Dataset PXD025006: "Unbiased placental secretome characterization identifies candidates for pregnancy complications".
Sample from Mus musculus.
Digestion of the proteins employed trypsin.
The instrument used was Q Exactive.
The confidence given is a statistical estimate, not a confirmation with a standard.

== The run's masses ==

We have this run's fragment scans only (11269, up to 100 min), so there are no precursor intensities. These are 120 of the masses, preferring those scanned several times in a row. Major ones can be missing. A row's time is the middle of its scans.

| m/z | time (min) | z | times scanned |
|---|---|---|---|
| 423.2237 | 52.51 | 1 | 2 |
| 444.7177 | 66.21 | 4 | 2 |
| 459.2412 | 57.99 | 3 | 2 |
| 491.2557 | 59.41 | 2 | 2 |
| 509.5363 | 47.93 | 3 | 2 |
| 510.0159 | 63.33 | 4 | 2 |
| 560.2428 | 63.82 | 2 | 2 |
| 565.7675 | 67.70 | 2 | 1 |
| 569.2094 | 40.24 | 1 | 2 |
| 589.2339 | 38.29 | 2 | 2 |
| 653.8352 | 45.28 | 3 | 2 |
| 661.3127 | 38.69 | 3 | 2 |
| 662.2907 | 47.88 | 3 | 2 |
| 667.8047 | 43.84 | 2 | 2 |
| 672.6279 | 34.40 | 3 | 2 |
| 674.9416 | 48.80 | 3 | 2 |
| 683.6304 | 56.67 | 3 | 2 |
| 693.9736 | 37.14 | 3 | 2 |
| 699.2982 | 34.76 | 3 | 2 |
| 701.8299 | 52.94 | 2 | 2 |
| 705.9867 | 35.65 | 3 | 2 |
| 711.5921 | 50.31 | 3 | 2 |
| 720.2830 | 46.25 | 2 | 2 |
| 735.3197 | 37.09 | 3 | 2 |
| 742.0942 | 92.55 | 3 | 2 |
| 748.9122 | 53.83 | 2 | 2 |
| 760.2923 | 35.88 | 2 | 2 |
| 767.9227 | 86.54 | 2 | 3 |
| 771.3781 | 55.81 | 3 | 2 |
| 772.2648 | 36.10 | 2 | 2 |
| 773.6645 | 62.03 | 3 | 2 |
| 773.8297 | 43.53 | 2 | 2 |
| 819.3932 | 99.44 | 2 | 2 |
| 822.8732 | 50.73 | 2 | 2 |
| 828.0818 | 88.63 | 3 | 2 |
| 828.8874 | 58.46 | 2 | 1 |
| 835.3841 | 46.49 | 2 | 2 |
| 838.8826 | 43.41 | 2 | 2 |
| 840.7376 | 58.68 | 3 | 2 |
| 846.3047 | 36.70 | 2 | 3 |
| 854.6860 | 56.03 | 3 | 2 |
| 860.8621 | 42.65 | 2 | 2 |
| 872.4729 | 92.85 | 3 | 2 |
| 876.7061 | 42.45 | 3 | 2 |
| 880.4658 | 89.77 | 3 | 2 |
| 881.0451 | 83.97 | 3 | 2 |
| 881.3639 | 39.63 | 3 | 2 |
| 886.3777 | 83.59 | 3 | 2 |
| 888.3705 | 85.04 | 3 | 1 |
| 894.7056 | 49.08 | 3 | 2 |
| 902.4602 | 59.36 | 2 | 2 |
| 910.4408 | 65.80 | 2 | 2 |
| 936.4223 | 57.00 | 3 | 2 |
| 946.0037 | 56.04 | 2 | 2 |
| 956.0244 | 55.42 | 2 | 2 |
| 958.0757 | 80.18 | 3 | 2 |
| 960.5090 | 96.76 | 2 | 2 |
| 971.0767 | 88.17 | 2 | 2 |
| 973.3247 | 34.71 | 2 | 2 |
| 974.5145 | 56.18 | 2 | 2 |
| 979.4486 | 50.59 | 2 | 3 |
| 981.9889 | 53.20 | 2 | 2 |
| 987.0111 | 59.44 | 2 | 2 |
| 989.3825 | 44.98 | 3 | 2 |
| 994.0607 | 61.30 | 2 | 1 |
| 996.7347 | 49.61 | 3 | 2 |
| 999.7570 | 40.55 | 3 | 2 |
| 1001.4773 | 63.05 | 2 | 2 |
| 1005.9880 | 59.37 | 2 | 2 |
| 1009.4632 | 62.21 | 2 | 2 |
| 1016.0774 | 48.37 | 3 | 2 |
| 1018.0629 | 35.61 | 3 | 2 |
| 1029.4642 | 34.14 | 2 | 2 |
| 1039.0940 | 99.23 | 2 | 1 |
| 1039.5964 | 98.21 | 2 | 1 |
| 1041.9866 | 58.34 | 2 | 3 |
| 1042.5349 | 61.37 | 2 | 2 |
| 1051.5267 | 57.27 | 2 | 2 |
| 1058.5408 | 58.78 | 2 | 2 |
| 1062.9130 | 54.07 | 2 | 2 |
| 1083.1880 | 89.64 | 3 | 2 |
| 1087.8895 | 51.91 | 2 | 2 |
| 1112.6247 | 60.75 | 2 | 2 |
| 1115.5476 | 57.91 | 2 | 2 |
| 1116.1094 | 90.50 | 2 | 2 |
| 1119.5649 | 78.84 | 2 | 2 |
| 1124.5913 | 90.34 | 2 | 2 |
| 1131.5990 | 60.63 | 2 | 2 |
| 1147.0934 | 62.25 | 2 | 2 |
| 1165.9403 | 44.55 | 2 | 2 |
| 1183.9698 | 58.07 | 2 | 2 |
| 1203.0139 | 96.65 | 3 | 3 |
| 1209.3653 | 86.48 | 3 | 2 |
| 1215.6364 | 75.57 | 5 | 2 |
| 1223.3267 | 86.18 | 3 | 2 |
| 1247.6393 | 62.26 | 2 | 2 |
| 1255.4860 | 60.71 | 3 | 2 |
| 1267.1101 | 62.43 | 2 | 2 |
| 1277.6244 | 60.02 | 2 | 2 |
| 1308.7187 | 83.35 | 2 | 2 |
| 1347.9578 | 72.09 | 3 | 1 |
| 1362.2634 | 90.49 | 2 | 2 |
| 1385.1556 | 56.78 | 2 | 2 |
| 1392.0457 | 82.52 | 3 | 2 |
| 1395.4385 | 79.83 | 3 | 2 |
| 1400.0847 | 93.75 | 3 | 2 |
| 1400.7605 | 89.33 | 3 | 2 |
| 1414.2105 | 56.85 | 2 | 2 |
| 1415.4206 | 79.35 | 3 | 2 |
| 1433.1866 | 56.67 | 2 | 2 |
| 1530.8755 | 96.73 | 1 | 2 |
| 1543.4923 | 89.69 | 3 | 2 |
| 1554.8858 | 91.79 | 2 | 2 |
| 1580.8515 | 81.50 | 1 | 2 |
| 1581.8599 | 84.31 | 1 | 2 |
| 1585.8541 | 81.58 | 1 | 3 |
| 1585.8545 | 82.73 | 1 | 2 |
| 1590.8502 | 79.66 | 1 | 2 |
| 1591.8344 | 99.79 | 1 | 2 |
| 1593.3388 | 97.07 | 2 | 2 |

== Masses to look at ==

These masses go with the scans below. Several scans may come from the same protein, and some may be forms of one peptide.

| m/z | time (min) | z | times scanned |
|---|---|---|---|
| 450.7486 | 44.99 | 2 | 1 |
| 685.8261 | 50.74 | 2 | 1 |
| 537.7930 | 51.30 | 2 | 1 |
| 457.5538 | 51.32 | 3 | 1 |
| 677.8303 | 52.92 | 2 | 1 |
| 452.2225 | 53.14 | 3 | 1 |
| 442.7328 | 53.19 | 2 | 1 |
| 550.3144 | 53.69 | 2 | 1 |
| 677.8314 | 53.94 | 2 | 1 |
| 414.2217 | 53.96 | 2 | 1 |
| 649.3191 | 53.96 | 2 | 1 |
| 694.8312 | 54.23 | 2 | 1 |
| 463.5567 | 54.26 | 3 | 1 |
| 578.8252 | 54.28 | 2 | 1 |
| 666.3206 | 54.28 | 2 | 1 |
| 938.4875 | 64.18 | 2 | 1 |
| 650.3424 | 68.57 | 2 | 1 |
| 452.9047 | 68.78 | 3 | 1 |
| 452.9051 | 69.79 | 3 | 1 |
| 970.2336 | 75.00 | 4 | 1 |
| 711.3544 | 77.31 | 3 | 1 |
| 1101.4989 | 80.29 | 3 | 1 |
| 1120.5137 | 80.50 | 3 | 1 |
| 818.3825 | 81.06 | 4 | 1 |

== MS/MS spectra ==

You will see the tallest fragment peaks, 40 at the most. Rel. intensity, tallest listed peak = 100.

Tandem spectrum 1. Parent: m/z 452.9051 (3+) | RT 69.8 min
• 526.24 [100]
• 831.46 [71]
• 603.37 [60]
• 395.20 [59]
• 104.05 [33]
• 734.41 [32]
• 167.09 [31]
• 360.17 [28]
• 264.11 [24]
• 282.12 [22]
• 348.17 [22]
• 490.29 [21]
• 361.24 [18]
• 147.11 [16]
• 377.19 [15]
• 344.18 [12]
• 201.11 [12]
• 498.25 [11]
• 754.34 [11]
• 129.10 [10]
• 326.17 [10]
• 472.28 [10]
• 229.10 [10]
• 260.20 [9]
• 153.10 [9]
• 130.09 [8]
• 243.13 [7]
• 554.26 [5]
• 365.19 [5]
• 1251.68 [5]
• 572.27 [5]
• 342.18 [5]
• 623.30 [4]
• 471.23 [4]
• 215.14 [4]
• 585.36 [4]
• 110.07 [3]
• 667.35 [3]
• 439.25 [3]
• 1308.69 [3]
Sequence: (cam)-HSLMPMLETLK
P(correct): 0.60
Runners-up: H(cam)SLMPMLETLK [0.10]
The peaks do not settle the modification site.
Source protein: Apolipoprotein A-I (Apoa1, Q00623), if the peptide is right
Fragment ions (best match):
| m/z | ion |
|---|---|
| 104.05 | M immonium |
| 110.07 | H immonium |
| 129.10 | y1-H2O+ |
| 130.09 | y1-NH3+ |
| 147.11 | y1+ |
| 167.09 | a1+ |
| 201.11 | internal MP-CO |
| 215.14 | internal TL |
| 229.10 | internal MP |
| 243.13 | internal LE |
| 260.20 | y2+ |
| 264.11 | b2-H2O+ |
| 282.12 | b2+ |
| 326.17 | internal LET-H2O |
| 342.18 | internal LMP |
| 344.18 | internal LET |
| 361.24 | y3+ |
| 377.19 | b3-H2O+ |
| 395.20 | b3+ |
| 471.23 | internal PMLE |
| 472.28 | y4-H2O+ |
| 490.29 | y4+ |
| 498.25 | a4+ |
| 526.24 | b4+ |
| 572.27 | internal PMLET |
| 585.36 | y5-H2O+ |
| 603.37 | y5+ |
| 623.30 | b5+ |
| 734.41 | y6+ |
| 754.34 | b6+ |
| 831.46 | y7+ |

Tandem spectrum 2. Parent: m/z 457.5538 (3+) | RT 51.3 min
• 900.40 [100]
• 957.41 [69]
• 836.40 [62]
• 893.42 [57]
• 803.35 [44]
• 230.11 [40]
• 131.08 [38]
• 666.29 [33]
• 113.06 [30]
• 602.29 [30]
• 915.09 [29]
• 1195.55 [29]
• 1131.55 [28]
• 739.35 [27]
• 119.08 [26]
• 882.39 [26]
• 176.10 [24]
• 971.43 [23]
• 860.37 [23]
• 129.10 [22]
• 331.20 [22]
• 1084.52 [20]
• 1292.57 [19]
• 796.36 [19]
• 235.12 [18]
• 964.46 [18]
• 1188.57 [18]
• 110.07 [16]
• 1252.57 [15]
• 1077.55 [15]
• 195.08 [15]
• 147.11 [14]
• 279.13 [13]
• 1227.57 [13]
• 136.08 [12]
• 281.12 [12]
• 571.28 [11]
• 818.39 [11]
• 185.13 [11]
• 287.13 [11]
Sequence: (cam)-TQLAPHSEQM(ox)R
P(correct): 0.25
Runners-up: TQLAPH(cam)SEQM(ox)R [0.10]
The peaks do not settle the modification site.
Source protein: Apolipoprotein A-I (Apoa1, Q00623), if the peptide is right
Fragment ions (best match):
| m/z | ion |
|---|---|
| 110.07 | H immonium |
| 131.08 | a1+ |
| 281.12 | y4-H2O++ |
| 287.13 | b2+ |
| 602.29 | y5-CH4SO+ |
| 666.29 | y5+ |
| 739.35 | y6-CH4SO+ |
| 803.35 | y6+ |
| 836.40 | y7-CH4SO+ |
| 882.39 | y7-H2O+ |
| 900.40 | y7+ |
| 971.43 | y8+ |
| 1084.52 | y9+ |
| 1195.55 | y10-NH3+ |

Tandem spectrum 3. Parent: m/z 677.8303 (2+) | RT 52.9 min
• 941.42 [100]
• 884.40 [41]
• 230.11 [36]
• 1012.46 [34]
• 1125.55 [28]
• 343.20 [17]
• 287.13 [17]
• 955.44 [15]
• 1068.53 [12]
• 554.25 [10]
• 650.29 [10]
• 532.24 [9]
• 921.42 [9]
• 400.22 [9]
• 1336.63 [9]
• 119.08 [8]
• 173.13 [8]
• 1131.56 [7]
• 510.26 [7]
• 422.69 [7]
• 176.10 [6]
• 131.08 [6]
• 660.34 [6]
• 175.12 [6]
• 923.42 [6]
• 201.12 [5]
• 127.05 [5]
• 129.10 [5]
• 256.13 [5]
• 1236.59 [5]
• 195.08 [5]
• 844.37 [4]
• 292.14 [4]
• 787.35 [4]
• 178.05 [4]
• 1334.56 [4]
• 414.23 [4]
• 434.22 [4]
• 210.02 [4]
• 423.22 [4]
Sequence: TQLAPH(cam)SEQMR
P(correct): 0.75
Runners-up: none found
Source protein: Apolipoprotein A-I (Apoa1, Q00623), if the peptide is right
Fragment ions:
| m/z | ion |
|---|---|
| 175.12 | y1+ |
| 230.11 | b2+ |
| 292.14 | internal PH(cam) |
| 343.20 | b3+ |
| 414.23 | b4+ |
| 422.69 | y6++ |
| 434.22 | y3+ |
| 650.29 | y5+ |
| 844.37 | y6+ |
| 923.42 | y7-H2O+ |
| 941.42 | y7+ |
| 1012.46 | y8+ |
| 1125.55 | y9+ |
| 1236.59 | y10-NH3+ |

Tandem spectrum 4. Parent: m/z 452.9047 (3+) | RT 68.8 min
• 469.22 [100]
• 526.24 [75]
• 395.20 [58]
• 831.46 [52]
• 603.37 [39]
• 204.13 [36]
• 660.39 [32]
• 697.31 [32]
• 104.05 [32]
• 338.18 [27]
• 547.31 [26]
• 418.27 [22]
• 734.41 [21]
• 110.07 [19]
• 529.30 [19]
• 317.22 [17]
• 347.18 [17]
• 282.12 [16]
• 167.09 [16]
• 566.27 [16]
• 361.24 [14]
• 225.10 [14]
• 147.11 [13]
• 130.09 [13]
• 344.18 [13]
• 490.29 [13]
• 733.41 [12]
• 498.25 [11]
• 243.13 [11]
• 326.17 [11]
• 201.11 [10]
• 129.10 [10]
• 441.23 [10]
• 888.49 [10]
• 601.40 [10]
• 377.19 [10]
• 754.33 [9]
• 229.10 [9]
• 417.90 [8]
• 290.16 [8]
Sequence: (cam)-HSLMPMLETLK
P(correct): 0.45
Runners-up: H(cam)SLMPMLETLK [0.25]
The peaks do not settle the modification site.
Source protein: Apolipoprotein A-I (Apoa1, Q00623), if the peptide is right
Fragment ions (best match):
| m/z | ion |
|---|---|
| 104.05 | M immonium |
| 110.07 | H immonium |
| 129.10 | y1-H2O+ |
| 130.09 | y1-NH3+ |
| 147.11 | y1+ |
| 167.09 | a1+ |
| 201.11 | internal MP-CO |
| 229.10 | internal MP |
| 243.13 | internal LE |
| 282.12 | b2+ |
| 326.17 | internal LET-H2O |
| 344.18 | internal LET |
| 361.24 | y3+ |
| 377.19 | b3-H2O+ |
| 395.20 | b3+ |
| 490.29 | y4+ |
| 498.25 | a4+ |
| 526.24 | b4+ |
| 603.37 | y5+ |
| 734.41 | y6+ |
| 754.33 | b6+ |
| 831.46 | y7+ |

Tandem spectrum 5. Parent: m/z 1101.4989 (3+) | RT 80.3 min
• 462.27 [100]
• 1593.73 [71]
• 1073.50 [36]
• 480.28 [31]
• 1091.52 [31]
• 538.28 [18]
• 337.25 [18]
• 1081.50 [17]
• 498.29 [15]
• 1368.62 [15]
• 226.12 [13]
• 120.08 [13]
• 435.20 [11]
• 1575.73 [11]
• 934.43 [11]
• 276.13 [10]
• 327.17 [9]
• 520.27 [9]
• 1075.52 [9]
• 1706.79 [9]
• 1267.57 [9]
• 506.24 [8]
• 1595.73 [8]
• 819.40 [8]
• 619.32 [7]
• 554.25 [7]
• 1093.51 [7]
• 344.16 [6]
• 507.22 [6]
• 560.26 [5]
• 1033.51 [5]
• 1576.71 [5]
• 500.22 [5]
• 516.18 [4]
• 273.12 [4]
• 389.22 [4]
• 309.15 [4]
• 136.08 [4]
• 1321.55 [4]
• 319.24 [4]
Sequence: GSQAYGSYC(cam)YALFQIPQTWFDAELAC(cam)QK
P(correct): 0.99
Runners-up: none found
Source protein: Regenerating islet-derived protein 3-beta (Reg3b, P35230)
Fragment ions:
| m/z | ion |
|---|---|
| 120.08 | F immonium |
| 136.08 | Y immonium |
| 273.12 | b3+ |
| 309.15 | internal PQT-H2O |
| 327.17 | internal PQT |
| 344.16 | b4+ |
| 389.22 | internal LFQ |
| 435.20 | y3+ |
| 506.24 | y4+ |
| 507.22 | b5+ |
| 619.32 | y5+ |
| 819.40 | y7+ |
| 934.43 | y8+ |
| 1081.50 | y9+ |
| 1267.57 | y10+ |
| 1321.55 | b12+ |
| 1368.62 | y11+ |
| 1575.73 | y13-H2O+ |
| 1576.71 | y13-NH3+ |
| 1593.73 | y13+ |

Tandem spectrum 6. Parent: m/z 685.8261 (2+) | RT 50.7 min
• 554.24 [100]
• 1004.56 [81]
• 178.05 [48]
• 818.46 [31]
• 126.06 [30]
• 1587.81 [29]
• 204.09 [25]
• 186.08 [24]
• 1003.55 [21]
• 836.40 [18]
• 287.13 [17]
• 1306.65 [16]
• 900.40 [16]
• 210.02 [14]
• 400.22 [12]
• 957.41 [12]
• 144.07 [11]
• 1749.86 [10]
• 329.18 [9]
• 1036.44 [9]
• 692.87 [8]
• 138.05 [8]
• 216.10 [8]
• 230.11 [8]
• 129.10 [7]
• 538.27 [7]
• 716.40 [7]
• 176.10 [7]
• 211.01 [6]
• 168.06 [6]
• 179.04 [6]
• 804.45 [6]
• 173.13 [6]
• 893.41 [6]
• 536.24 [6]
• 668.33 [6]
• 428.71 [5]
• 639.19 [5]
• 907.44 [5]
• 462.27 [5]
Sequence: unassigned

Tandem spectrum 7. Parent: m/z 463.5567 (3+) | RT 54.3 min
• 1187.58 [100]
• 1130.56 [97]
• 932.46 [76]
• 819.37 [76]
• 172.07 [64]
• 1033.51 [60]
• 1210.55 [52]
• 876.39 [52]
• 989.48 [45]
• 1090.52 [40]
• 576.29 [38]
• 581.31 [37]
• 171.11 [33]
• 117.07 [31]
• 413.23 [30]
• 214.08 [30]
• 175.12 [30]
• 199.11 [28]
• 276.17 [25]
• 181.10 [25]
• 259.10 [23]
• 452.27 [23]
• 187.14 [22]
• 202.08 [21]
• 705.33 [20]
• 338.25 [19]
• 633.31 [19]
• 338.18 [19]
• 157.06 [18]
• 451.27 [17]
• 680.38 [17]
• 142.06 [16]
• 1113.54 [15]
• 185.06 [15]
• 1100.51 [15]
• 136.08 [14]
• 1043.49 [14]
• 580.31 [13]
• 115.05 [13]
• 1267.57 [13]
Sequence: (cam)-SNPTLNEYHTR
P(correct): 0.70
Runners-up: none found
Source protein: Apolipoprotein A-I (Apoa1, Q00623), if the peptide is right
Fragment ions:
| m/z | ion |
|---|---|
| 117.07 | a1+ |
| 136.08 | Y immonium |
| 171.11 | internal PT-CO |
| 175.12 | y1+ |
| 181.10 | internal PT-H2O |
| 199.11 | internal PT |
| 259.10 | b2+ |
| 276.17 | y2+ |
| 413.23 | y3+ |
| 576.29 | y4+ |
| 705.33 | y5+ |
| 819.37 | y6+ |
| 932.46 | y7+ |
| 1033.51 | y8+ |
| 1113.54 | y9-NH3+ |
| 1130.56 | y9+ |

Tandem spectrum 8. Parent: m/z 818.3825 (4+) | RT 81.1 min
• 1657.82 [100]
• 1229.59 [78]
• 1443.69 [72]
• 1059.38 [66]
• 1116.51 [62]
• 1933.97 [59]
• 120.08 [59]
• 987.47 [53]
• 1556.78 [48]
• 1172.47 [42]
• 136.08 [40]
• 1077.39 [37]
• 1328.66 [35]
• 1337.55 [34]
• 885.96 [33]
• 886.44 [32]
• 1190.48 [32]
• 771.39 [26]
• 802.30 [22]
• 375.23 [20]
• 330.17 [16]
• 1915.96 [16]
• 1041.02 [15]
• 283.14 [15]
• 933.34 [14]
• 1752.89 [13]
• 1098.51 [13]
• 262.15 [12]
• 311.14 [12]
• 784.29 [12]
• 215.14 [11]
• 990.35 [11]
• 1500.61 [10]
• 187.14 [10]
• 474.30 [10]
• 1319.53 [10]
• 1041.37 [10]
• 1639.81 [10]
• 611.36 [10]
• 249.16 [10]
Sequence: EHYQEDMGSLFYLTLDVLETDC(cam)HVLSR
P(correct): 0.98
Runners-up: none found
Source protein: Fetuin-B (Fetub, Q9QXC1)
Fragment ions:
| m/z | ion |
|---|---|
| 120.08 | F immonium |
| 136.08 | Y immonium |
| 187.14 | internal LT-CO |
| 215.14 | internal LT |
| 262.15 | y2+ |
| 283.14 | internal FY-CO |
| 311.14 | internal FY |
| 330.17 | internal TLD |
| 375.23 | y3+ |
| 474.30 | y4+ |
| 611.36 | y5+ |
| 771.39 | y6+ |
| 784.29 | b6-H2O+ |
| 802.30 | b6+ |
| 885.96 | y15++ |
| 933.34 | b7+ |
| 987.47 | y8+ |
| 1041.02 | y17++ |
| 1059.38 | b9-H2O+ |
| 1077.39 | b9+ |
| 1098.51 | y9-H2O+ |
| 1116.51 | y9+ |
| 1172.47 | b10-H2O+ |
| 1190.48 | b10+ |
| 1229.59 | y10+ |
| 1319.53 | b11-H2O+ |
| 1328.66 | y11+ |
| 1337.55 | b11+ |
| 1443.69 | y12+ |
| 1500.61 | b12+ |
| 1556.78 | y13+ |
| 1639.81 | y14-H2O+ |
| 1657.82 | y14+ |
| 1752.89 | y15-H2O+ |
| 1915.96 | y16-H2O+ |
| 1933.97 | y16+ |

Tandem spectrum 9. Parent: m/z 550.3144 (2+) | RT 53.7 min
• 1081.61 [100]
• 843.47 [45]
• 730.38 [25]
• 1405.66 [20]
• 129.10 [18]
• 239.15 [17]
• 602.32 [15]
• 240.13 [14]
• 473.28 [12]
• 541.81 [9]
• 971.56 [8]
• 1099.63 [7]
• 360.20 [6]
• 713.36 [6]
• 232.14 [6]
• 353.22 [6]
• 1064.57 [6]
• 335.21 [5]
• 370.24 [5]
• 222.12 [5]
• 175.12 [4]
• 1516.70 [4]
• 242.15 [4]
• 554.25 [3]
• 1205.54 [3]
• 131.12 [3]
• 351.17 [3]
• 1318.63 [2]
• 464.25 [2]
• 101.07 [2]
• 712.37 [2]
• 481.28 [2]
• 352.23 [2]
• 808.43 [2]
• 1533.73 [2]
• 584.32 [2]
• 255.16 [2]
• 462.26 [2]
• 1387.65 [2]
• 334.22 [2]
Sequence: QKLQELQGR
P(correct): 0.99
Runners-up: none found
Source protein: Apolipoprotein A-I (Apoa1, Q00623)
Fragment ions:
| m/z | ion |
|---|---|
| 101.07 | a1+ |
| 175.12 | y1+ |
| 232.14 | y2+ |
| 239.15 | b2-H2O+ |
| 240.13 | b2-NH3+ |
| 242.15 | internal LQ |
| 352.23 | b3-H2O+ |
| 353.22 | b3-NH3+ |
| 360.20 | y3+ |
| 370.24 | b3+ |
| 473.28 | y4+ |
| 481.28 | b4-NH3+ |
| 541.81 | precursor-NH3++ |
| 584.32 | y5-H2O+ |
| 602.32 | y5+ |
| 712.37 | y6-H2O+ |
| 713.36 | y6-NH3+ |
| 730.38 | y6+ |
| 843.47 | y7+ |
| 971.56 | y8+ |

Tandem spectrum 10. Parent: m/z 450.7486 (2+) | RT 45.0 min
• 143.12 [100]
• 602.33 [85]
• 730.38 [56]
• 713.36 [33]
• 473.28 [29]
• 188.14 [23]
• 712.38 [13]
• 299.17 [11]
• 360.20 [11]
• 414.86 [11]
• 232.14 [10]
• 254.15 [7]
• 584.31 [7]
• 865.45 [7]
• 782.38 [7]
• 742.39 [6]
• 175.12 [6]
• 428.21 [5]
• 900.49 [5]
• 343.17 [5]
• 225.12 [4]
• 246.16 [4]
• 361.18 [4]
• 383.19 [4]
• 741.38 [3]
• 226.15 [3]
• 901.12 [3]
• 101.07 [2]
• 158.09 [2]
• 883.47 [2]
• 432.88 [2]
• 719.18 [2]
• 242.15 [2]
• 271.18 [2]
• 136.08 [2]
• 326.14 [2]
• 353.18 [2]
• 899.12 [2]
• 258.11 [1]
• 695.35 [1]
Compared with scan 9, this peptide measures about 199.13 Da lighter. Shared peaks include that scan's y1+, y2+, y3+, y4+, y5+ and y6+.
Sequence: (cam)-LQELQGR
P(correct): 0.90
Runners-up: none found
Source protein: Apolipoprotein A-I (Apoa1, Q00623) (or a close relative)
Fragment ions:
| m/z | ion |
|---|---|
| 143.12 | a1+ |
| 158.09 | y1-NH3+ |
| 175.12 | y1+ |
| 232.14 | y2+ |
| 242.15 | internal LQ |
| 258.11 | internal QE |
| 271.18 | a2+ |
| 299.17 | b2+ |
| 343.17 | y3-NH3+ |
| 360.20 | y3+ |
| 428.21 | b3+ |
| 473.28 | y4+ |
| 584.31 | y5-H2O+ |
| 602.33 | y5+ |
| 712.38 | y6-H2O+ |
| 713.36 | y6-NH3+ |
| 730.38 | y6+ |
| 900.49 | precursor+ |

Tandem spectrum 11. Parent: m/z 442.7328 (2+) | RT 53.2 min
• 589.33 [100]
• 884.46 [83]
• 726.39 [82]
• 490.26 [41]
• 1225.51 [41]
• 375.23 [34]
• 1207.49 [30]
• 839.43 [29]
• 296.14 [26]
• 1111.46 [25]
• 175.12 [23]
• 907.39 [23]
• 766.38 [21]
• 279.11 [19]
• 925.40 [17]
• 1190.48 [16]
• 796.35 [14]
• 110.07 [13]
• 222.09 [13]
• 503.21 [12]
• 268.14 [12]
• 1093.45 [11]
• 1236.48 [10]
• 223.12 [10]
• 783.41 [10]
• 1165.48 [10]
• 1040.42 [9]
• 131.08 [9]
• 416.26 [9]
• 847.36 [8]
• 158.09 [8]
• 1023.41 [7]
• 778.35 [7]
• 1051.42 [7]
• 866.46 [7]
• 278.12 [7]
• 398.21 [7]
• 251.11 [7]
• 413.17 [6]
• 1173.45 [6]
Sequence: (cam)-THVDSLR
P(correct): 0.50
Runners-up: TH(cam)VDSLR [0.25]
The peaks do not settle the modification site.
Source protein: Apolipoprotein A-I (Apoa1, Q00623), if the peptide is right
Fragment ions (best match):
| m/z | ion |
|---|---|
| 110.07 | H immonium |
| 131.08 | a1+ |
| 158.09 | y1-NH3+ |
| 175.12 | y1+ |
| 268.14 | a2+ |
| 278.12 | b2-H2O+ |
| 296.14 | b2+ |
| 375.23 | y3+ |
| 490.26 | y4+ |
| 589.33 | y5+ |
| 726.39 | y6+ |
| 884.46 | precursor+ |

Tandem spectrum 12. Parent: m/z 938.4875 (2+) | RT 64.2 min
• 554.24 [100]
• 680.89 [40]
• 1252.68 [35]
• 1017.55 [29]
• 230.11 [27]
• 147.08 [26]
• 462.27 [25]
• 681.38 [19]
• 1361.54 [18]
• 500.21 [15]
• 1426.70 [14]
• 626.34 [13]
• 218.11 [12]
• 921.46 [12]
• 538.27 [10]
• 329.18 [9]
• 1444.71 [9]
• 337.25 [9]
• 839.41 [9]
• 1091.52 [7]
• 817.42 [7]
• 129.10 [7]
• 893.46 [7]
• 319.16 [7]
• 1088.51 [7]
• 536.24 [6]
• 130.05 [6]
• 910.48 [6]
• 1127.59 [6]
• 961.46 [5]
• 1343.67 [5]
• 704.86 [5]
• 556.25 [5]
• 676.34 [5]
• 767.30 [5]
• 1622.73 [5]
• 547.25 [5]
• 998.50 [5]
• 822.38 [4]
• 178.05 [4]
Sequence: TQVQSVID(cam)KASETLTAQ
P(correct): 0.35
Runners-up: TQVQSVIDK(cam)ASETLTAQ [0.30]
The peaks do not settle the modification site.
Source protein: Apolipoprotein A-I (Apoa1, Q00623), if the peptide is right
Fragment ions (best match):
| m/z | ion |
|---|---|
| 130.05 | y1-NH3+ |
| 147.08 | y1+ |
| 218.11 | y2+ |
| 230.11 | b2+ |
| 319.16 | y3+ |
| 329.18 | b3+ |
| 1127.59 | b10+ |
| 1343.67 | b12+ |
| 1426.70 | b13-H2O+ |
| 1444.71 | b13+ |

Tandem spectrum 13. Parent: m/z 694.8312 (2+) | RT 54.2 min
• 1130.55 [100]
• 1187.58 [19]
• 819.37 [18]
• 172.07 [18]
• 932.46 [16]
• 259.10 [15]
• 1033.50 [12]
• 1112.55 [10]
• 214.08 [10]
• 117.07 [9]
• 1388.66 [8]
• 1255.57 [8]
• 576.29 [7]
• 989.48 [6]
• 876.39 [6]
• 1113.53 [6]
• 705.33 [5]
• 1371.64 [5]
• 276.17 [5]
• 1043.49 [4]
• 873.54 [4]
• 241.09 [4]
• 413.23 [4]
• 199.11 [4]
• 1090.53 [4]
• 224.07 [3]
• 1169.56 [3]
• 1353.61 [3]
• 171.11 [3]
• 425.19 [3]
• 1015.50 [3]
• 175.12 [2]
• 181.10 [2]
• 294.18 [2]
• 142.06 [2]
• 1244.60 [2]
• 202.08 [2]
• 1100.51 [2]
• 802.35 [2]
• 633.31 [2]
Sequence: unknown

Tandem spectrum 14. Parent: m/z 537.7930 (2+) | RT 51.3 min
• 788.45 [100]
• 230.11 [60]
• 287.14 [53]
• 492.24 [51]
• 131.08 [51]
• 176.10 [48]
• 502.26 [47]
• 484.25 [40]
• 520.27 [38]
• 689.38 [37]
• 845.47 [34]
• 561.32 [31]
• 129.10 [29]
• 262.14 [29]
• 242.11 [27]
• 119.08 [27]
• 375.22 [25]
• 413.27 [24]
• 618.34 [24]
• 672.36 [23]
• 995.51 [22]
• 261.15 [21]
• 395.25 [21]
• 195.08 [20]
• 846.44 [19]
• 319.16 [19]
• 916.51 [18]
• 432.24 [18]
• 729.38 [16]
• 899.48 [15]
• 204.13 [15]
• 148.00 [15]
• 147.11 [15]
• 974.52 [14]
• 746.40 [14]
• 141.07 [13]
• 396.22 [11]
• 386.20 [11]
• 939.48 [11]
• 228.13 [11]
Sequence: (cam)-TQVQSVIDK
P(correct): 0.85
Runners-up: none found
Source protein: Apolipoprotein A-I (Apoa1, Q00623)
Fragment ions:
| m/z | ion |
|---|---|
| 129.10 | y1-H2O+ |
| 131.08 | a1+ |
| 147.11 | y1+ |
| 262.14 | y2+ |
| 287.14 | b2+ |
| 375.22 | y3+ |
| 386.20 | b3+ |
| 561.32 | y5+ |
| 672.36 | y6-NH3+ |
| 689.38 | y6+ |
| 788.45 | y7+ |
| 899.48 | y8-NH3+ |
| 916.51 | y8+ |

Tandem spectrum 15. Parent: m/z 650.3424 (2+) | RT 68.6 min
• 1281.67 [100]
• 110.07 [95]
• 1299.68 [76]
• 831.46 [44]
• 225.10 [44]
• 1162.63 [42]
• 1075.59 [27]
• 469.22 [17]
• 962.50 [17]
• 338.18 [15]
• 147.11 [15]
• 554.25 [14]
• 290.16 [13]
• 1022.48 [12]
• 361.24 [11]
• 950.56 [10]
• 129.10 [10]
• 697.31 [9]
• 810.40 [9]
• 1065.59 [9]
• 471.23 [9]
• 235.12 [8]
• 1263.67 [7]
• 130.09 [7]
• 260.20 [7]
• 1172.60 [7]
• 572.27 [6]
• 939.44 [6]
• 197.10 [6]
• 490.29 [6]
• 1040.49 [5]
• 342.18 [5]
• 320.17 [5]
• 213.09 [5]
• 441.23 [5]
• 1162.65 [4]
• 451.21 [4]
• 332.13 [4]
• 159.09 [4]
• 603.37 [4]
Sequence: HSLMPMLETLK
P(correct): 0.99
Runners-up: none found
Source protein: Apolipoprotein A-I (Apoa1, Q00623)
Fragment ions:
| m/z | ion |
|---|---|
| 110.07 | H immonium |
| 129.10 | y1-H2O+ |
| 130.09 | y1-NH3+ |
| 147.11 | y1+ |
| 197.10 | a2+ |
| 225.10 | b2+ |
| 260.20 | y2+ |
| 320.17 | b3-H2O+ |
| 338.18 | b3+ |
| 342.18 | internal LMP |
| 361.24 | y3+ |
| 441.23 | a4+ |
| 451.21 | b4-H2O+ |
| 469.22 | b4+ |
| 471.23 | internal PMLE |
| 490.29 | y4+ |
| 603.37 | y5+ |
| 697.31 | b6+ |
| 810.40 | b7+ |
| 831.46 | y7+ |
| 939.44 | b8+ |
| 962.50 | y8+ |
| 1022.48 | b9-H2O+ |
| 1040.49 | b9+ |
| 1075.59 | y9+ |
| 1162.63 | y10+ |
| 1299.68 | precursor+ |

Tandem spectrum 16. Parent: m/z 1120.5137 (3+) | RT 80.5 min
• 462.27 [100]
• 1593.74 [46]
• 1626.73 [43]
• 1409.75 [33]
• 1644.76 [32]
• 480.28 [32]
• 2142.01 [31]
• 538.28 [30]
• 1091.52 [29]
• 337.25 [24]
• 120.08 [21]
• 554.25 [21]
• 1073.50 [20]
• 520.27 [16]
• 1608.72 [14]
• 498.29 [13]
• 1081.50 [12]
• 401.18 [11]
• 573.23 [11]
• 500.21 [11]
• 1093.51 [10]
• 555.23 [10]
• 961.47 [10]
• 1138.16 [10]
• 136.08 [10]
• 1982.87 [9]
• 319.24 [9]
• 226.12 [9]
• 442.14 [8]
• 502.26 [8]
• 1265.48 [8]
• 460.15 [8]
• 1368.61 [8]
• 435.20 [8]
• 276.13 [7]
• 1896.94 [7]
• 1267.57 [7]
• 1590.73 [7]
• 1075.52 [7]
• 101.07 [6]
Sequence: (cam)-GSQAYGSYC(cam)YALFQIPQTWFDAELAC(cam)QK
P(correct): 0.35
Runners-up: none found
Source protein: Regenerating islet-derived protein 3-beta (Reg3b, P35230), if the peptide is right
Fragment ions:
| m/z | ion |
|---|---|
| 101.07 | Q immonium |
| 120.08 | F immonium |
| 136.08 | Y immonium |
| 401.18 | b4+ |
| 435.20 | y3+ |
| 1081.50 | y9+ |
| 1265.48 | b11+ |
| 1267.57 | y10+ |
| 1368.61 | y11+ |
| 1593.74 | y13+ |

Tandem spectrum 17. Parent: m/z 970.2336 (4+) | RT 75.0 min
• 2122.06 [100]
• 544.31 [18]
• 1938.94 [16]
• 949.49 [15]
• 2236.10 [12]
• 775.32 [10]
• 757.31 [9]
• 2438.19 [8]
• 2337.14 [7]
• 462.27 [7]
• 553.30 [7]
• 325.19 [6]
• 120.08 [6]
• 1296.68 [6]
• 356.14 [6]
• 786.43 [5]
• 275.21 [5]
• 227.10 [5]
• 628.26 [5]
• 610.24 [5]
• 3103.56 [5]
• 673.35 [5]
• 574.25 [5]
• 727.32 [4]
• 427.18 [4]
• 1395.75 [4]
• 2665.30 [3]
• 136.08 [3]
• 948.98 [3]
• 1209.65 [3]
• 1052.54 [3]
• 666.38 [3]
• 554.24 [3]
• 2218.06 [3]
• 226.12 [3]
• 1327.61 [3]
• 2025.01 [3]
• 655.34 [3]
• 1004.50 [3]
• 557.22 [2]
Sequence: GGSPEEAFPVQLDLTTNPQGDTLDVSFLYLEPGDKK
P(correct): 0.99
Runners-up: none found
Source protein: Fetuin-B (Fetub, Q9QXC1)
Fragment ions:
| m/z | ion |
|---|---|
| 120.08 | F immonium |
| 136.08 | Y immonium |
| 226.12 | internal PQ |
| 227.10 | internal PE |
| 275.21 | y2+ |
| 325.19 | internal PVQ |
| 356.14 | internal PEE |
| 427.18 | internal PEEA |
| 544.31 | y5+ |
| 553.30 | internal PVQLD |
| 557.22 | b6+ |
| 574.25 | internal PEEAF |
| 610.24 | b7-H2O+ |
| 628.26 | b7+ |
| 655.34 | y6-H2O+ |
| 666.38 | internal PVQLDL |
| 673.35 | y6+ |
| 757.31 | b8-H2O+ |
| 775.32 | b8+ |
| 786.43 | y7+ |
| 948.98 | y17++ |
| 949.49 | y8+ |
| 1004.50 | y18-NH3++ |
| 1052.54 | y19-H2O++ |
| 1209.65 | y10+ |
| 1296.68 | y11+ |
| 1327.61 | b13+ |
| 1395.75 | y12+ |
| 2025.01 | y18+ |
| 2122.06 | y19+ |
| 2236.10 | y20+ |
| 2337.14 | y21+ |
| 2438.19 | y22+ |
| 3103.56 | y28+ |

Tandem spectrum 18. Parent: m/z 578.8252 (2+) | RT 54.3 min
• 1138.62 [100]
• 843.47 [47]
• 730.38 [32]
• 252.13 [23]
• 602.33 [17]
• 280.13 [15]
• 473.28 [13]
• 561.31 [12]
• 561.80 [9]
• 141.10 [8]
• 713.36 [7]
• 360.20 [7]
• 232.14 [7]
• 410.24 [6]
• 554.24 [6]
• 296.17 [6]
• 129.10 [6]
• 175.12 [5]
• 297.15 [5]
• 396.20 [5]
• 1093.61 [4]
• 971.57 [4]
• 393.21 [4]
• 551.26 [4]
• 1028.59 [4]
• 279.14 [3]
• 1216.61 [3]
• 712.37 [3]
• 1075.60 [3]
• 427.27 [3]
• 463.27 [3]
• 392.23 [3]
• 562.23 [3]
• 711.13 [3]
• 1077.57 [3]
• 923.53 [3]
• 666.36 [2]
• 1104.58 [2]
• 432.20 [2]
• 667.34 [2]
Relative to scan 9, the neutral mass is about 57.02 Da heavier. Recurring here: scan 9's y1+, y2+, y3+, y4+, y5+, y6+, y7+ and y8+. Shifted by that mass: that scan's b3+ to 427.27.
Sequence: (cam)-QKLQELQGR
P(correct): 0.65
Runners-up: QK(cam)LQELQGR [0.05]
The peaks do not settle the modification site.
Source protein: Apolipoprotein A-I (Apoa1, Q00623), if the peptide is right
Fragment ions (best match):
| m/z | ion |
|---|---|
| 175.12 | y1+ |
| 232.14 | y2+ |
| 296.17 | b2-H2O+ |
| 297.15 | b2-NH3+ |
| 360.20 | y3+ |
| 410.24 | b3-NH3+ |
| 427.27 | b3+ |
| 473.28 | y4+ |
| 602.33 | y5+ |
| 666.36 | b5-H2O+ |
| 667.34 | b5-NH3+ |
| 712.37 | y6-H2O+ |
| 713.36 | y6-NH3+ |
| 730.38 | y6+ |
| 843.47 | y7+ |
| 971.57 | y8+ |

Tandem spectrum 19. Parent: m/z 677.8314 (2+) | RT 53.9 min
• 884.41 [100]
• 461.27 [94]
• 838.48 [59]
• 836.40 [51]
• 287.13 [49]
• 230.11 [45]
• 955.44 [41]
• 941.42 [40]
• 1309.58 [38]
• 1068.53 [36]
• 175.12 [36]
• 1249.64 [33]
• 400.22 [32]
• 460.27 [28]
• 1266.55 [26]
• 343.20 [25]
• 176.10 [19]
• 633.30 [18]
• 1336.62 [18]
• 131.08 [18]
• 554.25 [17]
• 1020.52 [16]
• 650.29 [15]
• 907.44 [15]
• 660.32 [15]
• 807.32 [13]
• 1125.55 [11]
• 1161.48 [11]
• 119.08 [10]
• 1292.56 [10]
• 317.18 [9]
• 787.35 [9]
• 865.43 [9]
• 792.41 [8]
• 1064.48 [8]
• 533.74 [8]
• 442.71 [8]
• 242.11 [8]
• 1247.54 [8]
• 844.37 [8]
Sequence: (cam)-TQLAPHSEQMR
P(correct): 0.55
Runners-up: none found
Source protein: Apolipoprotein A-I (Apoa1, Q00623), if the peptide is right
Fragment ions:
| m/z | ion |
|---|---|
| 131.08 | a1+ |
| 175.12 | y1+ |
| 287.13 | b2+ |
| 400.22 | b3+ |
| 442.71 | y7++ |
| 650.29 | y5+ |
| 787.35 | y6+ |
| 792.41 | b7+ |
| 884.41 | y7+ |
| 955.44 | y8+ |
| 1068.53 | y9+ |

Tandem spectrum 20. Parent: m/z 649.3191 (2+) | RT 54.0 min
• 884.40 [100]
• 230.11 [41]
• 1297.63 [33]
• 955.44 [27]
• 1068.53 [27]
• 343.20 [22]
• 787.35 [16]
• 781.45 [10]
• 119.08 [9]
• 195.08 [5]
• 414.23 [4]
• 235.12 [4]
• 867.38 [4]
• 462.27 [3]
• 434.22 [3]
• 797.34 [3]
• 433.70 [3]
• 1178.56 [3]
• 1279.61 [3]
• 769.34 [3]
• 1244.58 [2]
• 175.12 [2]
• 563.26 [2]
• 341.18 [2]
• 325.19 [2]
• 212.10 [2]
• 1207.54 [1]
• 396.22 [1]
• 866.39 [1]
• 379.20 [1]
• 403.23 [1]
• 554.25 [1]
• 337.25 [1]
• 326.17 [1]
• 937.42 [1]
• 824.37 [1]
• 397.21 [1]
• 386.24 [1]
Sequence: TQLAPHSEQMR
P(correct): 0.99
Runners-up: none found
Source protein: Apolipoprotein A-I (Apoa1, Q00623)
Fragment ions:
| m/z | ion |
|---|---|
| 175.12 | y1+ |
| 212.10 | b2-H2O+ |
| 230.11 | b2+ |
| 235.12 | internal PH |
| 325.19 | b3-H2O+ |
| 326.17 | b3-NH3+ |
| 343.20 | b3+ |
| 386.24 | a4+ |
| 396.22 | b4-H2O+ |
| 397.21 | b4-NH3+ |
| 414.23 | b4+ |
| 433.70 | y7-H2O++ |
| 434.22 | y3+ |
| 563.26 | y4+ |
| 769.34 | y6-H2O+ |
| 787.35 | y6+ |
| 866.39 | y7-H2O+ |
| 867.38 | y7-NH3+ |
| 884.40 | y7+ |
| 937.42 | y8-H2O+ |
| 955.44 | y8+ |
| 1068.53 | y9+ |
| 1297.63 | precursor+ |

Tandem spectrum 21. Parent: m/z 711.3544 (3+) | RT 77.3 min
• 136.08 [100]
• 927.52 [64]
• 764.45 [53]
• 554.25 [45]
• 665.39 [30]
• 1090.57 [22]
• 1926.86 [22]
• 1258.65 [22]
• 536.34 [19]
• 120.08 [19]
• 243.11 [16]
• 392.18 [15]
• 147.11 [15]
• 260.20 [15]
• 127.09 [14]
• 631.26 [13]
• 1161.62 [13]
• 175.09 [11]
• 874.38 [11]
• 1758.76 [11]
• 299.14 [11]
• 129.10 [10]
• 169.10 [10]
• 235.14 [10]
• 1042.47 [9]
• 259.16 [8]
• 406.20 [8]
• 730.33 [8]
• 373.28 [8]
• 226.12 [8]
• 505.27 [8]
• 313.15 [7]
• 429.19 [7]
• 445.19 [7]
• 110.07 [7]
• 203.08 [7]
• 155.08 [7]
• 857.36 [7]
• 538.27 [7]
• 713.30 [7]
Sequence: AMNQWVSGPAYYVEYLIK
P(correct): 0.99
Runners-up: none found
Source protein: Fetuin-B (Fetub, Q9QXC1)
Fragment ions:
| m/z | ion |
|---|---|
| 127.09 | internal GP-CO |
| 129.10 | y1-H2O+ |
| 136.08 | Y immonium |
| 147.11 | y1+ |
| 155.08 | internal GP |
| 169.10 | internal PA |
| 175.09 | a2+ |
| 203.08 | b2+ |
| 226.12 | internal GPA |
| 243.11 | internal NQ |
| 260.20 | y2+ |
| 313.15 | internal SGPA |
| 373.28 | y3+ |
| 392.18 | internal YVE |
| 406.20 | internal EYL |
| 429.19 | internal NQW |
| 445.19 | b4+ |
| 505.27 | internal VEYL |
| 536.34 | y4+ |
| 631.26 | b5+ |
| 665.39 | y5+ |
| 713.30 | b6-NH3+ |
| 730.33 | b6+ |
| 764.45 | y6+ |
| 857.36 | b8-NH3+ |
| 874.38 | b8+ |
| 927.52 | y7+ |
| 1042.47 | b10+ |
| 1090.57 | y8+ |
| 1161.62 | y9+ |

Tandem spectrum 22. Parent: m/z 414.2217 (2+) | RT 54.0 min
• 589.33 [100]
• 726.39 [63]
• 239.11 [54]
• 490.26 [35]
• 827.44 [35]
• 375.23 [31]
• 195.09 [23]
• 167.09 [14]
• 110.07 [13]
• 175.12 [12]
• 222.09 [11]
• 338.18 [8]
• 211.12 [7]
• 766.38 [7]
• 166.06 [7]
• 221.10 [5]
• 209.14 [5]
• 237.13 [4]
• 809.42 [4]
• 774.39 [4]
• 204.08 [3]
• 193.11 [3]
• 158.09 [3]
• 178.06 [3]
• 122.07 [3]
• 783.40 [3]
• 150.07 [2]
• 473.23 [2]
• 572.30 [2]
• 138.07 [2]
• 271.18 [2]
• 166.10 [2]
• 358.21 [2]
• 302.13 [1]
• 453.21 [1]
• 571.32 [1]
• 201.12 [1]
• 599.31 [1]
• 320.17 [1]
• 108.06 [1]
Sequence: THVDSLR
P(correct): 0.99
Runners-up: none found
Source protein: Apolipoprotein A-I (Apoa1, Q00623)
Fragment ions:
| m/z | ion |
|---|---|
| 110.07 | H immonium |
| 158.09 | y1-NH3+ |
| 175.12 | y1+ |
| 201.12 | internal SL |
| 209.14 | internal HV-CO |
| 211.12 | a2+ |
| 221.10 | b2-H2O+ |
| 237.13 | internal HV |
| 239.11 | b2+ |
| 271.18 | y2-NH3+ |
| 302.13 | internal VDS |
| 320.17 | b3-H2O+ |
| 338.18 | b3+ |
| 358.21 | y3-NH3+ |
| 375.23 | y3+ |
| 453.21 | b4+ |
| 473.23 | y4-NH3+ |
| 490.26 | y4+ |
| 571.32 | y5-H2O+ |
| 572.30 | y5-NH3+ |
| 589.33 | y5+ |
| 726.39 | y6+ |
| 827.44 | precursor+ |

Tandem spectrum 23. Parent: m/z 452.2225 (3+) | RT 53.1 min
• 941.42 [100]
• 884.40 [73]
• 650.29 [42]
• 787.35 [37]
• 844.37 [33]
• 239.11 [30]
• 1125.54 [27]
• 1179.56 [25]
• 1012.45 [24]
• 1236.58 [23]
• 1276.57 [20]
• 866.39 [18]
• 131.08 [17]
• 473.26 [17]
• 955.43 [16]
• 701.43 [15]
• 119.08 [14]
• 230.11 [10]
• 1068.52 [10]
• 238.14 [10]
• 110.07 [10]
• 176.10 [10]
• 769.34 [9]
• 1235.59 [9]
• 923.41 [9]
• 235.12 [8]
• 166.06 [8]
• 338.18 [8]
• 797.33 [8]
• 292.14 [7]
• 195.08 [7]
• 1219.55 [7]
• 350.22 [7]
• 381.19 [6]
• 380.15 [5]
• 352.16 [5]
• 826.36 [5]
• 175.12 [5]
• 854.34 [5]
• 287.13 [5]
Sequence: (cam)-TQLAPHSEQMR
P(correct): 0.45
Runners-up: TQLAPH(cam)SEQMR [0.25]
The peaks do not settle the modification site.
Source protein: Apolipoprotein A-I (Apoa1, Q00623), if the peptide is right
Fragment ions (best match):
| m/z | ion |
|---|---|
| 110.07 | H immonium |
| 131.08 | a1+ |
| 175.12 | y1+ |
| 287.13 | b2+ |
| 650.29 | y5+ |
| 769.34 | y6-H2O+ |
| 787.35 | y6+ |
| 866.39 | y7-H2O+ |
| 884.40 | y7+ |
| 955.43 | y8+ |
| 1068.52 | y9+ |
| 1179.56 | y10-NH3+ |

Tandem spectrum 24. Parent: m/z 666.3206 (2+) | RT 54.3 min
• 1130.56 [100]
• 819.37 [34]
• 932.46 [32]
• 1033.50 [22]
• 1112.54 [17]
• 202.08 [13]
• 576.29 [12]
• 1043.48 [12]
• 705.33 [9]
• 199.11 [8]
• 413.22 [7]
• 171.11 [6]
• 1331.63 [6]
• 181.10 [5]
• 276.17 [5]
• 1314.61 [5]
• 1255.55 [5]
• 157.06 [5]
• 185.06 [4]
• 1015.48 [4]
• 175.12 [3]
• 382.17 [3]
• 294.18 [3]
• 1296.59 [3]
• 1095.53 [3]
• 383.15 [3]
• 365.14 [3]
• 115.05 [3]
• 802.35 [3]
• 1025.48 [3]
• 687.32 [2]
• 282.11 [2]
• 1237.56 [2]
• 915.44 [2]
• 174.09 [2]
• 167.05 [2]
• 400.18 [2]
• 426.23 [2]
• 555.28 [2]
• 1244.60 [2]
Sequence: SNPTLNEYHTR
P(correct): 0.99
Runners-up: none found
Source protein: Apolipoprotein A-I (Apoa1, Q00623)
Fragment ions:
| m/z | ion |
|---|---|
| 171.11 | internal PT-CO |
| 174.09 | a2+ |
| 175.12 | y1+ |
| 181.10 | internal PT-H2O |
| 185.06 | b2-NH3+ |
| 199.11 | internal PT |
| 202.08 | b2+ |
| 276.17 | y2+ |
| 282.11 | b3-NH3+ |
| 382.17 | b4-H2O+ |
| 383.15 | b4-NH3+ |
| 400.18 | b4+ |
| 413.22 | y3+ |
| 426.23 | internal NPTL |
| 555.28 | internal PTLNE |
| 576.29 | y4+ |
| 687.32 | y5-H2O+ |
| 705.33 | y5+ |
| 802.35 | y6-NH3+ |
| 819.37 | y6+ |
| 915.44 | y7-NH3+ |
| 932.46 | y7+ |
| 1015.48 | y8-H2O+ |
| 1033.50 | y8+ |
| 1112.54 | y9-H2O+ |
| 1130.56 | y9+ |
| 1244.60 | y10+ |
| 1331.63 | precursor+ |

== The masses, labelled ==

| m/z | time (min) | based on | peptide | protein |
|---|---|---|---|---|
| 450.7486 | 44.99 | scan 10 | (cam)-LQELQGR | Apoa1 (or a close relative) |
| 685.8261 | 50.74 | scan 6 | no label | - |
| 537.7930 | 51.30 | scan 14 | (cam)-TQVQSVIDK | Apoa1 |
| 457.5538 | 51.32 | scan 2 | (cam)-TQLAPHSEQM(ox)R (only a guess) | Apoa1, if the peptide is right |
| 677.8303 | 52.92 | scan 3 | TQLAPH(cam)SEQMR (uncertain) | Apoa1, if the peptide is right |
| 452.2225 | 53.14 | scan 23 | (cam)-TQLAPHSEQMR (only a guess) | Apoa1, if the peptide is right |
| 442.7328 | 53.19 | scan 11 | (cam)-THVDSLR (uncertain) | Apoa1, if the peptide is right |
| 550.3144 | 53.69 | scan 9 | QKLQELQGR | Apoa1 |
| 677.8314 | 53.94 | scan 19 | (cam)-TQLAPHSEQMR (uncertain) | Apoa1, if the peptide is right |
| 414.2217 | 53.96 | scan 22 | THVDSLR | Apoa1 |
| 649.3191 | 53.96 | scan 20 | TQLAPHSEQMR | Apoa1 |
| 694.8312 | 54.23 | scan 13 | no label | - |
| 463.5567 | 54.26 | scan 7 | (cam)-SNPTLNEYHTR (uncertain) | Apoa1, if the peptide is right |
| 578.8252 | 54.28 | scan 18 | (cam)-QKLQELQGR (uncertain) | Apoa1, if the peptide is right |
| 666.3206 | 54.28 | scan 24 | SNPTLNEYHTR | Apoa1 |
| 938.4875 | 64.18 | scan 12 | TQVQSVID(cam)KASETLTAQ (only a guess) | Apoa1, if the peptide is right |
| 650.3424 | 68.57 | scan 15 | HSLMPMLETLK | Apoa1 |
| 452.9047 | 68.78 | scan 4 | (cam)-HSLMPMLETLK (only a guess) | Apoa1, if the peptide is right |
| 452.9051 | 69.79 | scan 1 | (cam)-HSLMPMLETLK (uncertain) | Apoa1, if the peptide is right |
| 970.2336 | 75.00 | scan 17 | GGSPEEAFPVQLDLTTNPQGDTLDVSFLYLEPGDKK | Fetub |
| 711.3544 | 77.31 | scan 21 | AMNQWVSGPAYYVEYLIK | Fetub |
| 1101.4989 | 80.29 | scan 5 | GSQAYGSYC(cam)YALFQIPQTWFDAELAC(cam)QK | Reg3b |
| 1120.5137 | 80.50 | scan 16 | (cam)-GSQAYGSYC(cam)YALFQIPQTWFDAELAC(cam)QK (only a guess) | Reg3b, if the peptide is right |
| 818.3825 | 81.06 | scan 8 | EHYQEDMGSLFYLTLDVLETDC(cam)HVLSR | Fetub |

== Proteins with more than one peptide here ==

- Scans 8, 17 and 21: 3 peptides of Fetuin-B (Fetub, Q9QXC1). These scans cover residues 75-101, 196-213 and 323-358 of its 388 residues.
- Scans 9, 10, 14, 15, 20, 22 and 24: 7 peptides of Apolipoprotein A-I (Apoa1, Q00623). These scans cover residues 155-163, 177-194, 206-216 and 237-256 of its 264 residues. 1 of the peptides could also come from a close relative. Scans 1, 2, 3, 4, 7, 11, 12, 18, 19 and 23 may belong here too.